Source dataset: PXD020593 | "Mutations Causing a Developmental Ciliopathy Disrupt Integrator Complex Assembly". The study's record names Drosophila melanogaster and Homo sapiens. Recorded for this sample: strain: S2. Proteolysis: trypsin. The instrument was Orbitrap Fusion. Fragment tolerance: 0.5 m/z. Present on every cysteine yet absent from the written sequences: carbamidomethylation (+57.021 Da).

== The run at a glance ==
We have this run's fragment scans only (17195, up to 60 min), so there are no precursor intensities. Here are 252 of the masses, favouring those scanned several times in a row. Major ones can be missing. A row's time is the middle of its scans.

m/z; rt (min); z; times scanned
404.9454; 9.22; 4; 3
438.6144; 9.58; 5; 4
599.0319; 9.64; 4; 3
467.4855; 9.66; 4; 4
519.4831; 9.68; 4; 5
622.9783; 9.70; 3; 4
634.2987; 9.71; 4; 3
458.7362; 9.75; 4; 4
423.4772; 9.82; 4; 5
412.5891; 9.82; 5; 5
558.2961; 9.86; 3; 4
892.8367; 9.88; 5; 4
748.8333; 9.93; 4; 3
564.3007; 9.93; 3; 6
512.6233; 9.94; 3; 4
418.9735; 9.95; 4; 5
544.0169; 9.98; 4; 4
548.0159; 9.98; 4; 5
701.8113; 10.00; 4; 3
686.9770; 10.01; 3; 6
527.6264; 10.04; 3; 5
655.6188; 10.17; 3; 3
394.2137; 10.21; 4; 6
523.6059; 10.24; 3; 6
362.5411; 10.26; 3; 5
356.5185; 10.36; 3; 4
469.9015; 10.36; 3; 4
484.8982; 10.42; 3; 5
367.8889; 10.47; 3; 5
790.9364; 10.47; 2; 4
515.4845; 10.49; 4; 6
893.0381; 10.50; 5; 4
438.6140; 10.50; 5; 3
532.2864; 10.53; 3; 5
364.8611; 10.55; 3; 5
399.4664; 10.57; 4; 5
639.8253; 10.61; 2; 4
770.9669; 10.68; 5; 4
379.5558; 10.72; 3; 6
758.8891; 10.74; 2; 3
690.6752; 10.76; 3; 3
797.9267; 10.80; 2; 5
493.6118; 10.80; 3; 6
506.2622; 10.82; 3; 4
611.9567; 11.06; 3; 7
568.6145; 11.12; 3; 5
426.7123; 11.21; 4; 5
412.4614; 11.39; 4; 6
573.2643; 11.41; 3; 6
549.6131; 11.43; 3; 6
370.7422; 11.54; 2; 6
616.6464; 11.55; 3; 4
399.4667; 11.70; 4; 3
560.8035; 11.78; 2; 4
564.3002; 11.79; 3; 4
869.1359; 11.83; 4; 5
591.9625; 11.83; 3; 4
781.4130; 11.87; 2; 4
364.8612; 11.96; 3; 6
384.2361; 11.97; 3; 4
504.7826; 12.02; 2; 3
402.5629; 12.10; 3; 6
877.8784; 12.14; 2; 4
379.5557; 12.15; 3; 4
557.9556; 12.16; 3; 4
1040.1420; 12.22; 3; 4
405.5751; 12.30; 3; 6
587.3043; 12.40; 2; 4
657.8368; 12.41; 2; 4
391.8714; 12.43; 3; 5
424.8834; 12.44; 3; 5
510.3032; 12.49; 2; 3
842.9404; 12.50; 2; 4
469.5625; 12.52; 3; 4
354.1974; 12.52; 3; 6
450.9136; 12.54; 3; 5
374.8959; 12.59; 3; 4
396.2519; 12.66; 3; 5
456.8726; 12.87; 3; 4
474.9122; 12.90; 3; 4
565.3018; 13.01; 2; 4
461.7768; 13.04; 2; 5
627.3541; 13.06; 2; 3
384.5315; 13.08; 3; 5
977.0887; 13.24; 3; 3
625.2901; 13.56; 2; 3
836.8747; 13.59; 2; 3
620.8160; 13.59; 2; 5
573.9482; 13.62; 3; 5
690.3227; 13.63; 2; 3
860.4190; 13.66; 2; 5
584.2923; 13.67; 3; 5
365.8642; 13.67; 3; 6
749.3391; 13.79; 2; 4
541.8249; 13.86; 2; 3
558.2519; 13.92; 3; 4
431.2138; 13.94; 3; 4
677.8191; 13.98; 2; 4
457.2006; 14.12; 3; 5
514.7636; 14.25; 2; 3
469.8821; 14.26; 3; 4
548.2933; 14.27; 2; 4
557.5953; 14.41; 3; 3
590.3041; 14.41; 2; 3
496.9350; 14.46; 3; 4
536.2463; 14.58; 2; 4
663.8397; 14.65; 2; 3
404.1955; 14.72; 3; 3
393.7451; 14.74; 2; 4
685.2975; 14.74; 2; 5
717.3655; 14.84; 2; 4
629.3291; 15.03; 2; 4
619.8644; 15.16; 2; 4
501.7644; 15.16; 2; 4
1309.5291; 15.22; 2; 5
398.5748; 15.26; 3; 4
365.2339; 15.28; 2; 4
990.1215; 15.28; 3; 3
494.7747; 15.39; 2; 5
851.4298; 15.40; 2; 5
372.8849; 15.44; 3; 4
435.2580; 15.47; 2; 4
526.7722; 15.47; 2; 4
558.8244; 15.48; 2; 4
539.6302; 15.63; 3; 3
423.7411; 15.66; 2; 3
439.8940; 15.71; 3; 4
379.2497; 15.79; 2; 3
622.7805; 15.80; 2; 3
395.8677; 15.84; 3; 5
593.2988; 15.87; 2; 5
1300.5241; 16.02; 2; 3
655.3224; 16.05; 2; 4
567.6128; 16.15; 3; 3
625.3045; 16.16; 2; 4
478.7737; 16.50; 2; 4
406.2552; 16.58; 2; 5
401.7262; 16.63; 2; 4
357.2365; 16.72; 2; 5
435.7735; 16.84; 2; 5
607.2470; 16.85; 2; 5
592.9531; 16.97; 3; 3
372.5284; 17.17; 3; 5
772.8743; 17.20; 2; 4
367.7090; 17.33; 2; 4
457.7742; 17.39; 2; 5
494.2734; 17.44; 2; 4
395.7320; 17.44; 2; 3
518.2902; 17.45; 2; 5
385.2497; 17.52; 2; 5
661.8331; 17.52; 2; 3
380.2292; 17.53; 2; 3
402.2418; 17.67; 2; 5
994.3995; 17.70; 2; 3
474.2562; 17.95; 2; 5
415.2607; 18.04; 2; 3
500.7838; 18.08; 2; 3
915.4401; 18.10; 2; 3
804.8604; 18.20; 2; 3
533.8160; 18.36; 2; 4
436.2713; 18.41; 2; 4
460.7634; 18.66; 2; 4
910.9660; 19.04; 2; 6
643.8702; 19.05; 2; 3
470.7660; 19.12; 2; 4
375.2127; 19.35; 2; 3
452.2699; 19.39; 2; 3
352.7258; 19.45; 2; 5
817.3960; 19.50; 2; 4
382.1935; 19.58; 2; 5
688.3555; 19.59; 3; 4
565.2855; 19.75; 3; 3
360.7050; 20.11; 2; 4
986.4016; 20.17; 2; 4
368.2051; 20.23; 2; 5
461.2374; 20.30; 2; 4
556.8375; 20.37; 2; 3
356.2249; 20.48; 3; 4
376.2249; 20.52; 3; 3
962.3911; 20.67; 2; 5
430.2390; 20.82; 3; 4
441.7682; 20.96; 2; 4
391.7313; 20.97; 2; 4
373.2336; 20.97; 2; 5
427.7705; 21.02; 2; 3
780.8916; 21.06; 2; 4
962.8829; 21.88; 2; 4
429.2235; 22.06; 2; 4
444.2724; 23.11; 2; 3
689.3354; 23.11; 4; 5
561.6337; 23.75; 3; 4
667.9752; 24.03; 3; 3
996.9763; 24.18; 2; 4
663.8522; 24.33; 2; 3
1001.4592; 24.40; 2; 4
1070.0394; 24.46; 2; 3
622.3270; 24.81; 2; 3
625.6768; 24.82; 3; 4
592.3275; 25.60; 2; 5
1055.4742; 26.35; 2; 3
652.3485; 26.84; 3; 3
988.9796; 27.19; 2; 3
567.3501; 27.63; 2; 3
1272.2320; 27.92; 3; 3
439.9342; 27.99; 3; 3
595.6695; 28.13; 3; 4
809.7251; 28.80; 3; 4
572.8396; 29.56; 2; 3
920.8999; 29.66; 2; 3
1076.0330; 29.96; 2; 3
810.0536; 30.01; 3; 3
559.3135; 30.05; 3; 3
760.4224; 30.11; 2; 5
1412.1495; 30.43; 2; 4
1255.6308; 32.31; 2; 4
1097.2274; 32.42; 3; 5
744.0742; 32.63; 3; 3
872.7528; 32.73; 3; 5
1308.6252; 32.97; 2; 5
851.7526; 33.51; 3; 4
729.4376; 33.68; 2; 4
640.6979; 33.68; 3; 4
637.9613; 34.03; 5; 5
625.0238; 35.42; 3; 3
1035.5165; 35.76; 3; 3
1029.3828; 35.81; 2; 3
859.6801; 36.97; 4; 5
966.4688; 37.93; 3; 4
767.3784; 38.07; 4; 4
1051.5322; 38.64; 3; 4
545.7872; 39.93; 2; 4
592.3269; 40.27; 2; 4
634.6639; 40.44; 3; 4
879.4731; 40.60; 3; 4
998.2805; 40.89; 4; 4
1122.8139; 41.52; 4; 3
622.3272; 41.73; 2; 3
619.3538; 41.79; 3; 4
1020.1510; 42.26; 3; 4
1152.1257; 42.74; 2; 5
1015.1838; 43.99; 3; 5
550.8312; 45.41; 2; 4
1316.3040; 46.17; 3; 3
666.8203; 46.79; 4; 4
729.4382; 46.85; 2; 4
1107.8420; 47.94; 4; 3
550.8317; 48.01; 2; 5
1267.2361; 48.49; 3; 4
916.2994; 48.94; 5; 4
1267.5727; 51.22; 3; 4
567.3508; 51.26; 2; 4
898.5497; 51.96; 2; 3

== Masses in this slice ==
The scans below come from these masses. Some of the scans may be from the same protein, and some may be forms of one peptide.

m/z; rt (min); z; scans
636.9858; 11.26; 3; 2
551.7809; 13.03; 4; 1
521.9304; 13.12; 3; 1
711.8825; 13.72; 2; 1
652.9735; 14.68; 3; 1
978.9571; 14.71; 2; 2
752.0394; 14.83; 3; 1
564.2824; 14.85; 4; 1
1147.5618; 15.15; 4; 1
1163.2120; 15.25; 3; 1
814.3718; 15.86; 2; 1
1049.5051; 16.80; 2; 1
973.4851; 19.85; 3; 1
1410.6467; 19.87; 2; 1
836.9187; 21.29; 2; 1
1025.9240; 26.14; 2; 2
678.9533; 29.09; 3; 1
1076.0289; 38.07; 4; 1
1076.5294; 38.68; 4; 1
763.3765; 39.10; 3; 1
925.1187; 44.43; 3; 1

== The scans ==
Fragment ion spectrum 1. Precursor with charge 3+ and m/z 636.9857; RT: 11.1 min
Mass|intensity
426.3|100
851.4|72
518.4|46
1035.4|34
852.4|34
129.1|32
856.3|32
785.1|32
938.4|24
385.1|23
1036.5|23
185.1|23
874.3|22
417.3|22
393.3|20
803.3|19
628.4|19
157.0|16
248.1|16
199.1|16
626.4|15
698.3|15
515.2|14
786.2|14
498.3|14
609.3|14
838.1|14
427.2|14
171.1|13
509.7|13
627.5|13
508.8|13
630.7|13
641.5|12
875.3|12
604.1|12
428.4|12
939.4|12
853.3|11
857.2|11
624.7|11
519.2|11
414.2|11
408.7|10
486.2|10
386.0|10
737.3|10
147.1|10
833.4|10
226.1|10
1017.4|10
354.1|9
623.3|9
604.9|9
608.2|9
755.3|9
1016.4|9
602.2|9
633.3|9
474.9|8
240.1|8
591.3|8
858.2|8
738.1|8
Peak assignments: 129.1: y1-H2O+; 147.1: y1+; 171.1: a2+; 199.1: b2+; 248.1: y2+; 385.1: y3+; 426.3: y7++; 486.2: b11++; 498.3: y4+; 515.2: b5+; 518.4: y9++; 602.2: b6+; 609.3: y5-NH3+; 626.4: y5+; 633.3: b14-H2O++; 698.3: y14++ or b8-H2O+; 737.3: y6-NH3+; 803.3: b9+; 833.4: y7-H2O+; 851.4: y7+; 852.4: y7+ iso1; 856.3: y17++; 874.3: b10+; 875.3: b10+ iso1; 938.4: y8+; 939.4: y8+ iso1; 1035.4: y9+; 1036.5: y9+ iso1
Putative peptide: TPTSQSGGSAPSPQQIHTK, firm, 99%

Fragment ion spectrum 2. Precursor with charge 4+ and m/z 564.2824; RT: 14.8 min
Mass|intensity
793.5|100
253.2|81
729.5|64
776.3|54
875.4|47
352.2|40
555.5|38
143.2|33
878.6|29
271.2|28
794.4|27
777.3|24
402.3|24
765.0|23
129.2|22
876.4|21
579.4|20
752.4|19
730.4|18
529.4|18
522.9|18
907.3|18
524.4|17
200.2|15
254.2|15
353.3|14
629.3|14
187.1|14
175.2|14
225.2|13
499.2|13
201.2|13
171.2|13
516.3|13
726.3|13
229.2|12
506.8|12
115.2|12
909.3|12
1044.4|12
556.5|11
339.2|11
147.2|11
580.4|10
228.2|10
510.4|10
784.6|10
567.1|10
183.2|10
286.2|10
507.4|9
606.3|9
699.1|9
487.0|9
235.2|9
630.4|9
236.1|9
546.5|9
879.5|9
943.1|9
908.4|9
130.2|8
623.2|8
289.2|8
Peak assignments: 115.2: a2+; 143.2: b2+; 175.2: y1+; 253.2: b3-H2O+; 271.2: b3+; 286.2: y2-NH3+; 352.2: b4-H2O+; 499.2: b5+; 522.9: y9++; 606.3: y5+; 629.3: y18+++; 726.3: b8+; 729.5: y13++; 765.0: y14++; 793.5: y15++; 878.6: y17++; 943.1: y18++
Putative peptide: AAQVEGLGAGNELHSDVSESKR, firm, 99%

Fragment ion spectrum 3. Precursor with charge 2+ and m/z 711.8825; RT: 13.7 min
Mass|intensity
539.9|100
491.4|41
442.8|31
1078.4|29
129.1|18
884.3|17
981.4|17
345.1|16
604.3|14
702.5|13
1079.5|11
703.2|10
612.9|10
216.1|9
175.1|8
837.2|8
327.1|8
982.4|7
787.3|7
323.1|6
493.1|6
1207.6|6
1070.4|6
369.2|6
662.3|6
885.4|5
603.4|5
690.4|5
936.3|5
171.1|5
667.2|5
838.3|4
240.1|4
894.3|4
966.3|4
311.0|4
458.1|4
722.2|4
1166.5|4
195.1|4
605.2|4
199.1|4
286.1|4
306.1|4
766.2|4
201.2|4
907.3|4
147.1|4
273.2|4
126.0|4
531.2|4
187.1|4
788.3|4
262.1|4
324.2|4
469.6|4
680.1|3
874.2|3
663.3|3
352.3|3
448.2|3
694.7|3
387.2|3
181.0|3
Peak assignments: 175.1: y1+; 199.1: b2-NH3+; 216.1: b2+; 262.1: y2+; 327.1: b3-H2O+; 345.1: b3+; 442.8: y8++; 448.2: y4+; 491.4: y9++; 539.9: y10++; 604.3: y11++; 690.4: y6+; 702.5: prec-H2O++; 787.3: y7+; 788.3: y7+ iso1; 884.3: y8+; 885.4: y8+ iso1; 981.4: y9+; 982.4: y9+ iso1; 1078.4: y10+; 1079.5: y10+ iso1; 1207.6: y11+
Putative peptide: SKEPPPPEISVSR, firm, 99%

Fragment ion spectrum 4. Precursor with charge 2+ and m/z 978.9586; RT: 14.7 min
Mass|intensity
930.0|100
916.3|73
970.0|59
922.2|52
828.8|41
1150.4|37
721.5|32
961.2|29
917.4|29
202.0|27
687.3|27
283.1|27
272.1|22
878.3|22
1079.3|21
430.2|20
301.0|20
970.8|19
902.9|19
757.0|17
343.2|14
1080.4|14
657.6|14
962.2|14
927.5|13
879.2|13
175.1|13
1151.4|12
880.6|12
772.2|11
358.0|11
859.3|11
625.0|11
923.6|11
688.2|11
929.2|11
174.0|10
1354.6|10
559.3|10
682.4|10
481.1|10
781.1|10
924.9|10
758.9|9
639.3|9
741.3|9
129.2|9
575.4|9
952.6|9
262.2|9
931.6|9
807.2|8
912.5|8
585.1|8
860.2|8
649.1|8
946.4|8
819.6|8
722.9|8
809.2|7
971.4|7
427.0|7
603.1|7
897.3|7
Peak assignments: 174.0: a2+; 175.1: y1+; 202.0: b2+; 272.1: y2+; 283.1: b3-H2O+; 301.0: b3+; 343.2: y3+; 358.0: b4+; 427.0: b5-H2O+; 430.2: y4+; 585.1: b7-H2O+; 603.1: b7+; 649.1: y12++; 687.3: y6+; 688.2: y6+ iso1; 721.5: y14++; 757.0: y15++; 807.2: b9+; 819.6: y17-H2O++; 828.8: y17++; 859.3: y8+; 878.3: b10+; 879.2: b10+ iso1; 916.3: y9+; 917.4: y9+ iso1; 922.2: y19++; 970.0: prec-H2O++; 1079.3: y10+; 1150.4: y11+; 1151.4: y11+ iso1; 1354.6: y13+
Putative peptide: NSVGSASGFAYGGDKESAPR, firm, 99%

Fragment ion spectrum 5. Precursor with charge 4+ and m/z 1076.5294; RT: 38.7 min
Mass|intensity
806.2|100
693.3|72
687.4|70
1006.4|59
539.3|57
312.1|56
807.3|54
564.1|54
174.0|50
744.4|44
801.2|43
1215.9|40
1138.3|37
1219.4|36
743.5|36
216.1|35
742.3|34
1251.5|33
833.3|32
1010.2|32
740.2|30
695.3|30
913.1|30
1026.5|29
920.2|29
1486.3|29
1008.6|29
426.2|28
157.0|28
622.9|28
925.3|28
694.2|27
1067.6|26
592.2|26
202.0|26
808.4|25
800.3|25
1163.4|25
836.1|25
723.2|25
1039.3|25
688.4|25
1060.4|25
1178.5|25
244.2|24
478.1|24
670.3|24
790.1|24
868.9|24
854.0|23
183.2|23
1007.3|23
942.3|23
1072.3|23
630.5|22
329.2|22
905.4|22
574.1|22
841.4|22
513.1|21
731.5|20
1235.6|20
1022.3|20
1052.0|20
Peak assignments: 157.0: y1-H2O+; 174.0: a2+; 202.0: b2+; 513.1: b5+; 539.3: y9++; 564.1: y4+; 693.3: y5+; 694.2: y5+ iso1; 723.2: b7-NH3+ or b13++; 740.2: b7+; 806.2: y6+; 807.3: y6+ iso1; 905.4: y7+; 1006.4: y8+; 1007.3: y8+ iso1; 1060.4: y9-NH3+; 1072.3: b10-NH3+; 1138.3: y20++; 1178.5: y10+; 1235.6: y11+; 1251.5: y22++
Putative peptide: NSPLTNIMMSELNELLPEDKGHNFLDLGTATVLENQM[Oxidation]R with an M+2 precursor, fair, 75%; or NSPLTNIMMSELNELLPEDKGHN[Deamidated]FLDLGTATVLENQM[Oxidation]R with an M+1 precursor, speculative, 5%; or NSPLTNIMMSELN[Deamidated]ELLPEDKGHNFLDLGTATVLENQM[Oxidation]R with an M+1 precursor, speculative, 5%
Deamidation and a 13C precursor both add about 1 Da.

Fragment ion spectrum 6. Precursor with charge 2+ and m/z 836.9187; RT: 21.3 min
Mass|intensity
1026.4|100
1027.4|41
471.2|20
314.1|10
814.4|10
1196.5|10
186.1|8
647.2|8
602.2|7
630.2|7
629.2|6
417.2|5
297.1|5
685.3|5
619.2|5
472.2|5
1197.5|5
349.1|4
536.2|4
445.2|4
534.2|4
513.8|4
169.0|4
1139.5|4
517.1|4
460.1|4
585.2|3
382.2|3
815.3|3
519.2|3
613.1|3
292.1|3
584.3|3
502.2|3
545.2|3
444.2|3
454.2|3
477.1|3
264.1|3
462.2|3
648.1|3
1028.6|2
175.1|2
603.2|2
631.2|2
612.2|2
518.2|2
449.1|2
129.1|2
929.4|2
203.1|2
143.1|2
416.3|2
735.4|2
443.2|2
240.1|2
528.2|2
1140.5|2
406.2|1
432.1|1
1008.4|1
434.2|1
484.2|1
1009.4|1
Peak assignments: 169.0: b2-NH3+; 175.1: y1+; 186.1: b2+; 297.1: b3-NH3+; 314.1: b3+; 449.1: a4+; 454.2: y5-NH3+; 460.1: b4-NH3+; 471.2: y5+; 472.2: y5+ iso1; 477.1: b4+; 513.8: y10++; 517.1: b5-NH3+; 534.2: b5+; 584.3: y6+; 619.2: a6+; 629.2: b6-H2O+; 630.2: b6-NH3+; 631.2: b6-NH3+ iso1; 647.2: b6+; 648.1: b6+ iso1; 685.3: y7+; 814.4: y8+; 815.3: y8+ iso1; 1026.4: y10+; 1027.4: y10+ iso1; 1139.5: y11+; 1140.5: y11+ iso1; 1196.5: y12+; 1197.5: y12+ iso1
Putative peptide: GQQYGIPDETIPAGAR, firm, 99%

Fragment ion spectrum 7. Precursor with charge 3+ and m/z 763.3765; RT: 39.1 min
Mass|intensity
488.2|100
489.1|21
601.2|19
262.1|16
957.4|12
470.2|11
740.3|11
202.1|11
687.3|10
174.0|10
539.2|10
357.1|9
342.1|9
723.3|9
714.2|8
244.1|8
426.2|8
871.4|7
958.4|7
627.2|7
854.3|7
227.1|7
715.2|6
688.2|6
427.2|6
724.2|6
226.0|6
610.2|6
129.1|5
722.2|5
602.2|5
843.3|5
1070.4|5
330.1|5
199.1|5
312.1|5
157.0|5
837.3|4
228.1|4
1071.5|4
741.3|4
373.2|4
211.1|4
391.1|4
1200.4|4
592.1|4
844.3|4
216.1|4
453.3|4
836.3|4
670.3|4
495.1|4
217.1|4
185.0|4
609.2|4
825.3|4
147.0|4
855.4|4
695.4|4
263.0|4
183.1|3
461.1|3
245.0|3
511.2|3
Peak assignments: 147.0: y1+; 174.0: a2+; 185.0: b2-NH3+; 202.1: b2+; 244.1: y2-H2O+; 262.1: y2+; 373.2: y3-H2O+; 391.1: y3+; 470.2: y4-H2O+ or y8-H2O++; 488.2: y4+; 489.1: y4+ iso1; 601.2: y5+; 602.2: y5+ iso1; 609.2: b6-H2O+; 627.2: b6+; 714.2: y6+; 723.3: b13++ or b7-NH3+; 740.3: b7+; 741.3: b7+ iso1; 843.3: y7+; 854.3: b8-NH3+; 855.4: b8-NH3+ iso1; 871.4: b8+; 957.4: y8+; 958.4: y8+ iso1; 1070.4: y9+; 1200.4: b11-H2O+
Putative peptide: NSPLTNIMMSELNELLPEDK, firm, 99%

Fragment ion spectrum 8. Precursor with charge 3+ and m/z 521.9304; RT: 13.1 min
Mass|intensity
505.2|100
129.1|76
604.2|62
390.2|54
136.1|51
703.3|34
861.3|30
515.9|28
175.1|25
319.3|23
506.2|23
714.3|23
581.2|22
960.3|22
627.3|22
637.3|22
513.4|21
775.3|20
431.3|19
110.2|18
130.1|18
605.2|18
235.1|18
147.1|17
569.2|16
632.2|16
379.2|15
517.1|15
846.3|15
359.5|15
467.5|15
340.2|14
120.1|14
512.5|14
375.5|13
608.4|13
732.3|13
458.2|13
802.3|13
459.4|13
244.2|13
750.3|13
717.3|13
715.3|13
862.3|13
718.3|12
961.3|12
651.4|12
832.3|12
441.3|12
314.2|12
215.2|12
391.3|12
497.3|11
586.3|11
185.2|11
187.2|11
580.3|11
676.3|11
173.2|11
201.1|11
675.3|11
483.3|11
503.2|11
Peak assignments: 136.1: immonium Y; 175.1: y1+; 319.3: y3+; 390.2: y4+; 391.3: y4+ iso1; 431.3: b7++; 441.3: b4+; 505.2: y5+; 506.2: y5+ iso1; 515.9: prec-H2O+++; 569.2: b5+; 604.2: y6+; 605.2: y6+ iso1; 703.3: y7+; 714.3: b6-H2O+; 715.3: b6-H2O+ iso1; 732.3: b6+; 832.3: y8+; 861.3: b7+; 862.3: b7+ iso1; 960.3: b8+; 961.3: b8+ iso1
Putative peptide: KTPNQYEVVDASGR, firm, 99%

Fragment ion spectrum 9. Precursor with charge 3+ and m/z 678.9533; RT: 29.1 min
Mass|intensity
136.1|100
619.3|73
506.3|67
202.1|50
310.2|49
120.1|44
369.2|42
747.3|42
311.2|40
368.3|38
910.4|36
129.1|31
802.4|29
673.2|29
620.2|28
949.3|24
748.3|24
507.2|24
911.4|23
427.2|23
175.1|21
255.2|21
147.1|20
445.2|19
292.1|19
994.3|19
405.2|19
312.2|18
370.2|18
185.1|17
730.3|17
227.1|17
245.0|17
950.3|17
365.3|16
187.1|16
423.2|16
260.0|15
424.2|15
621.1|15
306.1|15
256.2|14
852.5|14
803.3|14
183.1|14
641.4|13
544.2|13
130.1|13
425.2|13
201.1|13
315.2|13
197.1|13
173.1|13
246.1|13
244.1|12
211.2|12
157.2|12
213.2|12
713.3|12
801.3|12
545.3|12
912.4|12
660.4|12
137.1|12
Peak assignments: 136.1: immonium Y; 175.1: y1+; 260.0: b3+; 306.1: y2+; 310.2: y5++; 405.2: y3+; 506.3: y4+; 507.2: y4+ iso1; 619.3: y5+; 620.2: y5+ iso1; 673.2: prec-H2O+++; 730.3: y6-NH3+; 747.3: y6+; 748.3: y6+ iso1; 910.4: y7+; 911.4: y7+ iso1; 994.3: b9+
Putative peptide: SGDETMDEEMYQLTVMR, firm, 99%

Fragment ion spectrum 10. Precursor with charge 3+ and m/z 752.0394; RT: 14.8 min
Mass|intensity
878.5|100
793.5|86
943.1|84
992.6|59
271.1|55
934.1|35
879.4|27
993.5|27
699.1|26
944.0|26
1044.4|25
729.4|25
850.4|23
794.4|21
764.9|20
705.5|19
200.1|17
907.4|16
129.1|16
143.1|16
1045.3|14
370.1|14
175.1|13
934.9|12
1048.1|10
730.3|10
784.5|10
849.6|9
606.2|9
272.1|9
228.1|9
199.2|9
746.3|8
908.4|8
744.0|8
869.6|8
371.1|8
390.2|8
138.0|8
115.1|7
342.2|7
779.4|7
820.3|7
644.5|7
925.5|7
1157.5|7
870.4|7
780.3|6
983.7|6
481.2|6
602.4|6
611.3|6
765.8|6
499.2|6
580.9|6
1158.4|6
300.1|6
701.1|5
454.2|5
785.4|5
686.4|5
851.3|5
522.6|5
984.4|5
Same neutral mass as scan 2, in a different charge state and at about the same time. Shared peaks include scan 2's b5+, y1+, y5+, y13++, y14++, y15++, y17++ and y18++.
Peak assignments: 115.1: a2+; 143.1: b2+; 175.1: y1+; 271.1: b3+; 342.2: a4+; 370.1: b4+; 390.2: y3+; 454.2: y8++; 481.2: b5-H2O+; 499.2: b5+; 606.2: y5+; 729.4: y13++; 746.3: prec-H2O+++; 764.9: y14++; 779.4: b9-H2O+; 784.5: y15-H2O++; 793.5: y15++; 820.3: y7+; 869.6: y17-H2O++; 878.5: y17++; 907.4: y8+; 908.4: y8+ iso1; 934.1: y18-H2O++; 943.1: y18++; 992.6: y19++; 1044.4: y9+; 1045.3: y9+ iso1; 1157.5: y10+; 1158.4: y10+ iso1
Putative peptide: AAQVEGLGAGNELHSDVSESKR, firm, 99%

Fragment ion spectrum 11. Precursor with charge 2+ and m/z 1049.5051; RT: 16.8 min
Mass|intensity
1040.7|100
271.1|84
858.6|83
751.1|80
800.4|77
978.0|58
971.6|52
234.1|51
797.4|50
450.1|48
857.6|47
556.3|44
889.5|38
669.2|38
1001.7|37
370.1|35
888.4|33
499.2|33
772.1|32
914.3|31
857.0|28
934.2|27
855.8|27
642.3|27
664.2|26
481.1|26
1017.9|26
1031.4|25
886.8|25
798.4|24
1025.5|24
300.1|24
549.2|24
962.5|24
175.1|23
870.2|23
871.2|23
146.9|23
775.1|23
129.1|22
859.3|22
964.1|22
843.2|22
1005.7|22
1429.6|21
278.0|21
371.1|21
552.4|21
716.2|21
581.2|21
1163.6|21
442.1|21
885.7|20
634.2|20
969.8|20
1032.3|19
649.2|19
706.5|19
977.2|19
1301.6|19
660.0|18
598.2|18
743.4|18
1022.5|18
Against scan 10, the neutral mass is about 156.10 Da lighter. The peaks in common include that scan's b3+, b4+ and b5+. Shifted by that mass: scan 10's y3+ to 234.1 (y2+ here), y5+ to 450.1 (y4+ here), y7+ to 664.2 (y6+ here), y8+ to 751.1 (y7+ here), y9+ to 888.4 (y8+ here).
Peak assignments: 129.1: y1-H2O+; 146.9: y1+; 234.1: y2+; 271.1: b3+; 370.1: b4+; 450.1: y4+; 481.1: b5-H2O+; 499.2: b5+; 549.2: y5+; 556.3: b6+; 664.2: y6+; 669.2: b7+; 751.1: y7+; 772.1: y15++; 797.4: b9+; 798.4: b9+ iso1; 800.4: y16++; 888.4: y8+; 914.3: y18++; 1001.7: y9+; 1040.7: prec-H2O++; 1301.6: y12+; 1429.6: y14+
Putative peptide: AAQVEGLGAGNELHSDVSESK, firm, 99%

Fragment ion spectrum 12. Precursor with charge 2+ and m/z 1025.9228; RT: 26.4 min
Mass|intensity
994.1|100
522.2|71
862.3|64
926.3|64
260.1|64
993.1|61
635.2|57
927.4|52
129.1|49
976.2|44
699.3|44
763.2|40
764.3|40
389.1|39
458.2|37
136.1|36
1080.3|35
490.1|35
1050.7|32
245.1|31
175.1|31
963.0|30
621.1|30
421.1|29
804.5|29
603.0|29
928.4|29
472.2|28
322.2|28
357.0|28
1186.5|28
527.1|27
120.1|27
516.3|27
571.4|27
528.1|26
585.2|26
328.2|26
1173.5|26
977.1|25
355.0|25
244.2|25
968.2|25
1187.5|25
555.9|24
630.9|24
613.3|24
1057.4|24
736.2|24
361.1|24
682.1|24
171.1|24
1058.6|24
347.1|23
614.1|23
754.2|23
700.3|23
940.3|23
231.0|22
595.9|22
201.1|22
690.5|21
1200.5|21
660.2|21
Against scan 9, this peptide measures about 15.99 Da heavier. Recurring here: scan 9's b3+, b9+ and y1+. Shifted by that mass: that scan's y2+ to 322.2, y3+ to 421.1, y4+ to 522.2, y5+ to 635.2, y6+ to 763.2.
Peak assignments: 136.1: immonium Y; 175.1: y1+; 260.1: b3+; 322.2: y2+; 361.1: a4+; 389.1: b4+; 421.1: y3+; 472.2: b5-H2O+; 490.1: b5+; 522.2: y4+; 603.0: b6-H2O+; 621.1: b6+; 635.2: y5+; 736.2: b7+; 763.2: y6+; 926.3: y7+; 976.2: b9-H2O+; 977.1: b9-H2O+ iso1; 994.1: b9+; 1057.4: y8+; 1186.5: y9+; 1187.5: y9+ iso1
Putative peptide: SGDETMDEEMYQLTVM[Oxidation]R, firm, 99%

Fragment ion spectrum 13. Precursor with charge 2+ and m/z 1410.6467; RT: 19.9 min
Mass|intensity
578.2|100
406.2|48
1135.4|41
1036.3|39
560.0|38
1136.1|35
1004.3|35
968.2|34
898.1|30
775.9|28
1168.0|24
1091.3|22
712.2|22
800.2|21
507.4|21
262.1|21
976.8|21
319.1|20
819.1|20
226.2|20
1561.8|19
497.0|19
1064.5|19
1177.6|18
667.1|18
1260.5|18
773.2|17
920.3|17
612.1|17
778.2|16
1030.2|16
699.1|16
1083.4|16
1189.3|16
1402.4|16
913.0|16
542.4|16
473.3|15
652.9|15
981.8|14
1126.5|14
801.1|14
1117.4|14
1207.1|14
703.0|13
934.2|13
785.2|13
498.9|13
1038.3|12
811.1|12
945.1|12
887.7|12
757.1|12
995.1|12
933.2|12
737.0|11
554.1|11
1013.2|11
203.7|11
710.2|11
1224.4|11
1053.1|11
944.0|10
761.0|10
Peak assignments: 262.1: y2+; 319.1: y3+; 406.2: y4+; 507.4: y5+; 578.2: y6+; 778.2: y8+; 819.1: b10+; 933.2: b11+; 1004.3: b12+; 1064.5: y11+; 1135.4: y12+; 1189.3: b15+; 1224.4: y28++; 1260.5: b16+
Putative peptide: ASTGGDDSGANAGGAAPGSLAATNASIATSGDK, good, 90%

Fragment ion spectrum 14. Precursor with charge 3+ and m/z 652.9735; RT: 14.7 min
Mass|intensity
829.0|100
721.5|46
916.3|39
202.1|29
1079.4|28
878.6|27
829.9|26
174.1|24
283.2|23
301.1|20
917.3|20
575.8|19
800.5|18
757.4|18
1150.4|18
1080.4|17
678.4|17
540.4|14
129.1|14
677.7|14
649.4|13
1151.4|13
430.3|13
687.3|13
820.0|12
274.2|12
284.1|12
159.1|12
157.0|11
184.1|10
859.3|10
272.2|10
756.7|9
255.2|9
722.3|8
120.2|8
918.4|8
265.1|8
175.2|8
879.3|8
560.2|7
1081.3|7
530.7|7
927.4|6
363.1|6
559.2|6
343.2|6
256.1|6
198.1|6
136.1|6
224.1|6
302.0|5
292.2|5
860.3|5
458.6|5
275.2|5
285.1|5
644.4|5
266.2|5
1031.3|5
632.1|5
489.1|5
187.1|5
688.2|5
The same neutral mass as scan 4, at another charge and at about the same time. Recurring here: that scan's y8+, y9+, y10+, y11+, y12++, y14++, y15++ and y17++.
Peak assignments: 120.2: immonium F; 136.1: immonium Y; 157.0: y1-H2O+; 174.1: a2+; 184.1: b2-H2O+; 202.1: b2+; 255.2: y2-NH3+; 272.2: y2+; 283.2: b3-H2O+; 301.1: b3+; 343.2: y3+; 430.3: y4+; 540.4: y10++; 559.2: y5+; 575.8: y11++; 649.4: y12++; 677.7: y13++; 687.3: y6+; 688.2: y6+ iso1; 721.5: y14++; 756.7: y15++; 800.5: y16++; 820.0: y17-H2O++; 829.0: y17++; 859.3: y8+; 878.6: y18++; 916.3: y9+; 917.3: y9+ iso1; 1079.4: y10+; 1080.4: y10+ iso1; 1150.4: y11+; 1151.4: y11+ iso1
Putative peptide: NSVGSASGFAYGGDKESAPR, firm, 99%

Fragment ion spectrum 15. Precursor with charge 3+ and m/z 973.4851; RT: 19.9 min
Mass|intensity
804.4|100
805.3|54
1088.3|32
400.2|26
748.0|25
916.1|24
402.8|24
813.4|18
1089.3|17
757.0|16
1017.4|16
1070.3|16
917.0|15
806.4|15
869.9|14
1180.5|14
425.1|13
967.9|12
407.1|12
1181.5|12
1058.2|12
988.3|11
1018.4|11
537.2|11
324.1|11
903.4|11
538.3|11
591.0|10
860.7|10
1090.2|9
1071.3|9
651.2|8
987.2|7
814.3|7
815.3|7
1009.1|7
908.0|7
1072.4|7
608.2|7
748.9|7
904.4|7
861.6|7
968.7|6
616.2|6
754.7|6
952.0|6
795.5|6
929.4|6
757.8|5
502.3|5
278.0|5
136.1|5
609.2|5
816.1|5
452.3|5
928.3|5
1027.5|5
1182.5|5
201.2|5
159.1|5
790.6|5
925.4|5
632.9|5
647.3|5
Peak assignments: 136.1: immonium Y; 400.2: y3+; 402.8: y7++; 452.3: y8++; 537.2: y4+; 591.0: y10++ or b8+; 608.2: y5+; 647.3: y11++; 757.0: b17++; 804.4: y7+; 805.3: y7+ iso1; 813.4: b18++; 869.9: b19++; 903.4: y8+; 904.4: y8+ iso1; 916.1: y16++; 987.2: b12+; 1017.4: y9+; 1018.4: y9+ iso1; 1058.2: b22++; 1070.3: b13-H2O+; 1071.3: b13-H2O+ iso1; 1088.3: b13+; 1089.3: b13+ iso1; 1180.5: y10+; 1181.5: y10+ iso1
Putative peptide: SGGGSASSHSTATPPETIIYNVPVAHPQR, firm, 99%

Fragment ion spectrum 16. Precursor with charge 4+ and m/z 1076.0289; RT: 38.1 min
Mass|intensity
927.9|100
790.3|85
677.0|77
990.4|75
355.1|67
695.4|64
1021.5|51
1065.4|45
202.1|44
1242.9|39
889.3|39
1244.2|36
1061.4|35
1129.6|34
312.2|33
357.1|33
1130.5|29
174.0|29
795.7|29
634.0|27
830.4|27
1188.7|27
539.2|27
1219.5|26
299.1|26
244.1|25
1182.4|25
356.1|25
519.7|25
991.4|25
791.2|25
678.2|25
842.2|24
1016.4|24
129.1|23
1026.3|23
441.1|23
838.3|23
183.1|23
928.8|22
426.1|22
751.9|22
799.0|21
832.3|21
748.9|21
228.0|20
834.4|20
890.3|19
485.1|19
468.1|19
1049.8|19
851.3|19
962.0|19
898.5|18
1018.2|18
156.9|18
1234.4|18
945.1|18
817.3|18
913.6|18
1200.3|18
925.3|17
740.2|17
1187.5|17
Peak assignments: 174.0: a2+; 299.1: b3+; 485.1: a5+; 677.0: y5+; 678.2: y5+ iso1; 740.2: b7+; 790.3: y6+; 791.2: y6+ iso1; 889.3: y7+; 890.3: y7+ iso1; 990.4: y8+; 991.4: y8+ iso1; 1018.2: b9+; 1061.4: y9+; 1219.5: y11+; 1234.4: b11+; 1242.9: y22++
Putative peptide: NSPLTNIMM[Oxidation]SELNELLPEDKGHNFLDLGTATVLENQMR, tentative, 45%; or NSPLTNIM[Oxidation]MSELNELLPEDKGHNFLDLGTATVLENQMR, tentative, 40%
These differ only in where the modification sits.

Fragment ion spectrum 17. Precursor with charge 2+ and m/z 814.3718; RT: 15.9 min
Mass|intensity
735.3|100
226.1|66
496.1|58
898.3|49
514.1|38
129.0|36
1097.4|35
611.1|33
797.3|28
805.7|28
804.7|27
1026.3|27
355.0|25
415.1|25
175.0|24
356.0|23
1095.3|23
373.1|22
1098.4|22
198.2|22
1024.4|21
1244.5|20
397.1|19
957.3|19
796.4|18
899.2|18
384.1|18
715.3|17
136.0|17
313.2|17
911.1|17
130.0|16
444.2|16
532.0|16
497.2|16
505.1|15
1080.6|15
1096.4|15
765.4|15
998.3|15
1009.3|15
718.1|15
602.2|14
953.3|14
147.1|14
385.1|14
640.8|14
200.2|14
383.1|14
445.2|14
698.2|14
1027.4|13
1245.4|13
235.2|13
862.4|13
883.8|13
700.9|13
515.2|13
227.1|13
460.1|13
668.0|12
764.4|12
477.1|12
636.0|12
Peak assignments: 175.0: y1+; 373.1: y3+; 444.2: y4+; 514.1: y9++; 898.3: y8+; 899.2: y8+ iso1; 1095.3: b10-H2O+; 1096.4: b10-H2O+ iso1
Putative peptide: DPTADTEDHMAAVVR, speculative, 35%

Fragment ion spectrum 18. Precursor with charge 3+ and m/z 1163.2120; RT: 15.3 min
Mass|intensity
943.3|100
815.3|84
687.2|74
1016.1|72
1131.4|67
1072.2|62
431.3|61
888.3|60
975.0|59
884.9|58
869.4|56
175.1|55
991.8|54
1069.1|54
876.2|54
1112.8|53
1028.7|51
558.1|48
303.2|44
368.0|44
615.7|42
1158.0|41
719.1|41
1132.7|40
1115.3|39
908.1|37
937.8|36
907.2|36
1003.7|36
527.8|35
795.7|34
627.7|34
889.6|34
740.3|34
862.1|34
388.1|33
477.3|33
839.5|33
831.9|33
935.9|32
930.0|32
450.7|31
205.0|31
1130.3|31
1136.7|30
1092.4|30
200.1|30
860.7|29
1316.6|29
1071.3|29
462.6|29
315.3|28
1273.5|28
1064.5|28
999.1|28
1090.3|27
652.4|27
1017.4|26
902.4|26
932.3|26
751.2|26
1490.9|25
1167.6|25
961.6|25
Peak assignments: 175.1: y1+; 303.2: y2+; 431.3: y3+; 687.2: y5+; 740.3: b6+; 815.3: y6+; 860.7: b14++; 884.9: y14++; 943.3: y7+; 1017.4: b17++; 1071.3: y8+; 1273.5: b21++
Putative peptide: QIVM[Oxidation]HDYITSQQMQGQQQQQQQQQQQQR, tentative, 60%; or QIVMHDYITSQQM[Oxidation]QGQQQQQQQQQQQQR, speculative, 30%
These differ only in where the modification sits.

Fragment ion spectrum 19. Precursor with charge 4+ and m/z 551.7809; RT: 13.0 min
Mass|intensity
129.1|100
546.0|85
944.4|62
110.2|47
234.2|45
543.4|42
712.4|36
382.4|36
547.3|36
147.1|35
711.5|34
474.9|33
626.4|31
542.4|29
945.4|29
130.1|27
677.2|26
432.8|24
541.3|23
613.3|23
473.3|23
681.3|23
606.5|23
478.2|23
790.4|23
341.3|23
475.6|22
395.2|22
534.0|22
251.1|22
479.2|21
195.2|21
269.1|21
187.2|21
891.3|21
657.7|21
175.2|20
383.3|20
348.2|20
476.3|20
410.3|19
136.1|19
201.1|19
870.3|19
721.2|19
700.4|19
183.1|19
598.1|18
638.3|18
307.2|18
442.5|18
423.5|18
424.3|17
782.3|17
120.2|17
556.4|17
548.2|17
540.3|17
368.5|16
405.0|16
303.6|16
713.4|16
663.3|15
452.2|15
Peak assignments: 110.2: immonium H; 129.1: y1-H2O+; 147.1: y1+; 195.2: b2+; 234.2: y2+; 307.2: y5++; 341.3: b7++; 395.2: b4+; 405.0: y10+++; 424.3: y7++; 474.9: y12+++; 476.3: y4+; 478.2: b5-H2O+; 547.3: prec-H2O++++; 556.4: b11-H2O++; 613.3: y5+; 663.3: y11++ or b7-H2O+; 681.3: b7+; 711.5: y12++; 782.3: b8+; 944.4: y8+; 945.4: y8+ iso1
Putative peptide: HGSITQGTPLHMPPHHLESK, firm, 99%

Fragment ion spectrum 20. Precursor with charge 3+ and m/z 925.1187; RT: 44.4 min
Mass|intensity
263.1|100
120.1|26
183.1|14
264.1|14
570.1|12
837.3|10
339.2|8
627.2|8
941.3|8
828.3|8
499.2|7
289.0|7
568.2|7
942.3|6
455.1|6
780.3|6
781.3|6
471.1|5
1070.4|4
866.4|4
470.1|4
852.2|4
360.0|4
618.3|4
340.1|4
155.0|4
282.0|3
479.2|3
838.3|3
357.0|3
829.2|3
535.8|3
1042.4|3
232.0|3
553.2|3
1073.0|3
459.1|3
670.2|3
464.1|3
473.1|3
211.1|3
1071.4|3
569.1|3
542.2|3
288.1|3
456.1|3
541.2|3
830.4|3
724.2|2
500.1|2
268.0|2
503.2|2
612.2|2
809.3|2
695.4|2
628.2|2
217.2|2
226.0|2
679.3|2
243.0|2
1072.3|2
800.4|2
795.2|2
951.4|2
Peak assignments: none made
Putative peptide: no reliable match

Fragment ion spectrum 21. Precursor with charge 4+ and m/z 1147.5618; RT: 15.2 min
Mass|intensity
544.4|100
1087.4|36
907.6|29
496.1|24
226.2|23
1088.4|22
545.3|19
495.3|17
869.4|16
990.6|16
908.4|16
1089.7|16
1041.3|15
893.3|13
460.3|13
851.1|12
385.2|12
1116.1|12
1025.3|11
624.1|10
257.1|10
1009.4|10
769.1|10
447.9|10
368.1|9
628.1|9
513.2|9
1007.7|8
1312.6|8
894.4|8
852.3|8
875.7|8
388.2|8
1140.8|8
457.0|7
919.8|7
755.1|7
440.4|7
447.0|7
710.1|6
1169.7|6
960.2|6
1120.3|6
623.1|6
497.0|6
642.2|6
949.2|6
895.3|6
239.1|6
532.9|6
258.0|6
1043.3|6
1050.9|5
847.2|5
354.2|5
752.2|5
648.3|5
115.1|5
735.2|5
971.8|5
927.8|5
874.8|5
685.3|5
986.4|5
Peak assignments: 239.1: b2-H2O+; 257.1: b2+ or y2-H2O+; 368.1: b3-NH3+; 496.1: b4-NH3+ or y9++; 513.2: b4+ or y4-H2O+; 544.4: y10++; 623.1: b5-H2O+; 624.1: b5-NH3+; 628.1: y5+; 752.2: b6-NH3+; 769.1: b6+; 893.3: y8+; 894.4: y8+ iso1; 990.6: y9+; 1025.3: b8+; 1087.4: y10+; 1088.4: y10+ iso1; 1312.6: y12+
Putative peptide: QQQQQQQQQQQQQQQQQQQQQQQLSQPQPPPPAPQQQK with an M+1 precursor, fair, 80%

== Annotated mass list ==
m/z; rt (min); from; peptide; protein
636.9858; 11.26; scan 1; TPTSQSGGSAPSPQQIHTK; Smr
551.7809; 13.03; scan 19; HGSITQGTPLHMPPHHLESK; Smr
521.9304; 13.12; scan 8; KTPNQYEVVDASGR; Smr
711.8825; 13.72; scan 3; SKEPPPPEISVSR; Smr
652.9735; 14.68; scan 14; NSVGSASGFAYGGDKESAPR; Smr
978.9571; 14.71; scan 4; NSVGSASGFAYGGDKESAPR; Smr
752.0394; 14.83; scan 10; AAQVEGLGAGNELHSDVSESKR; Smr
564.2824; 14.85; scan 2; AAQVEGLGAGNELHSDVSESKR; Smr
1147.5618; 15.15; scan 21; QQQQQQQQQQQQQQQQQQQQQQQLSQPQPPPPAPQQQK with an M+1 precursor (uncertain); Smr, if the peptide is right
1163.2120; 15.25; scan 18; QIVM[Oxidation]HDYITSQQMQGQQQQQQQQQQQQR (site uncertain); Smr
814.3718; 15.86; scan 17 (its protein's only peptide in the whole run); DPTADTEDHMAAVVR (only a guess); MIP16732p (D3DMR5), if the peptide is right (rests on one peptide)
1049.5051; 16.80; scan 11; AAQVEGLGAGNELHSDVSESK; Smr
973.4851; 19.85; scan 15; SGGGSASSHSTATPPETIIYNVPVAHPQR; Smr
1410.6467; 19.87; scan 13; ASTGGDDSGANAGGAAPGSLAATNASIATSGDK; Smr
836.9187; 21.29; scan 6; GQQYGIPDETIPAGAR; Smr
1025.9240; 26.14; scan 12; SGDETMDEEMYQLTVM[Oxidation]R; eIF3h
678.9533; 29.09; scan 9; SGDETMDEEMYQLTVMR; eIF3h
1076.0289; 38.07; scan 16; NSPLTNIMM[Oxidation]SELNELLPEDKGHNFLDLGTATVLENQMR (site uncertain); eIF3h
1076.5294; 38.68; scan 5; NSPLTNIMMSELNELLPEDKGHNFLDLGTATVLENQM[Oxidation]R with an M+2 precursor (uncertain); eIF3h
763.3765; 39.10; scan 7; NSPLTNIMMSELNELLPEDK; eIF3h
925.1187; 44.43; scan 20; unlabelled; -

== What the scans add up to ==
- Scans 1, 2, 3, 4, 6, 8, 10, 11, 13, 14, 15, 18 and 19: 11 peptides of SANT domain protein SMRTER (Smr, Q9U4I2). These scans cover residues 1260-1292, 1340-1361, 1518-1533, 2036-2064, 2361-2380, 2449-2476, 2502-2521, 2990-3008 and 3278-3304 of its 3469 residues. Scan 21 may belong here too.
- Scans 5, 7, 9, 12 and 16: 3 peptides of Eukaryotic translation initiation factor 3 subunit H (eIF3h, Q9U9Q4). These scans cover residues 70-86 and 188-225 of its 338 residues.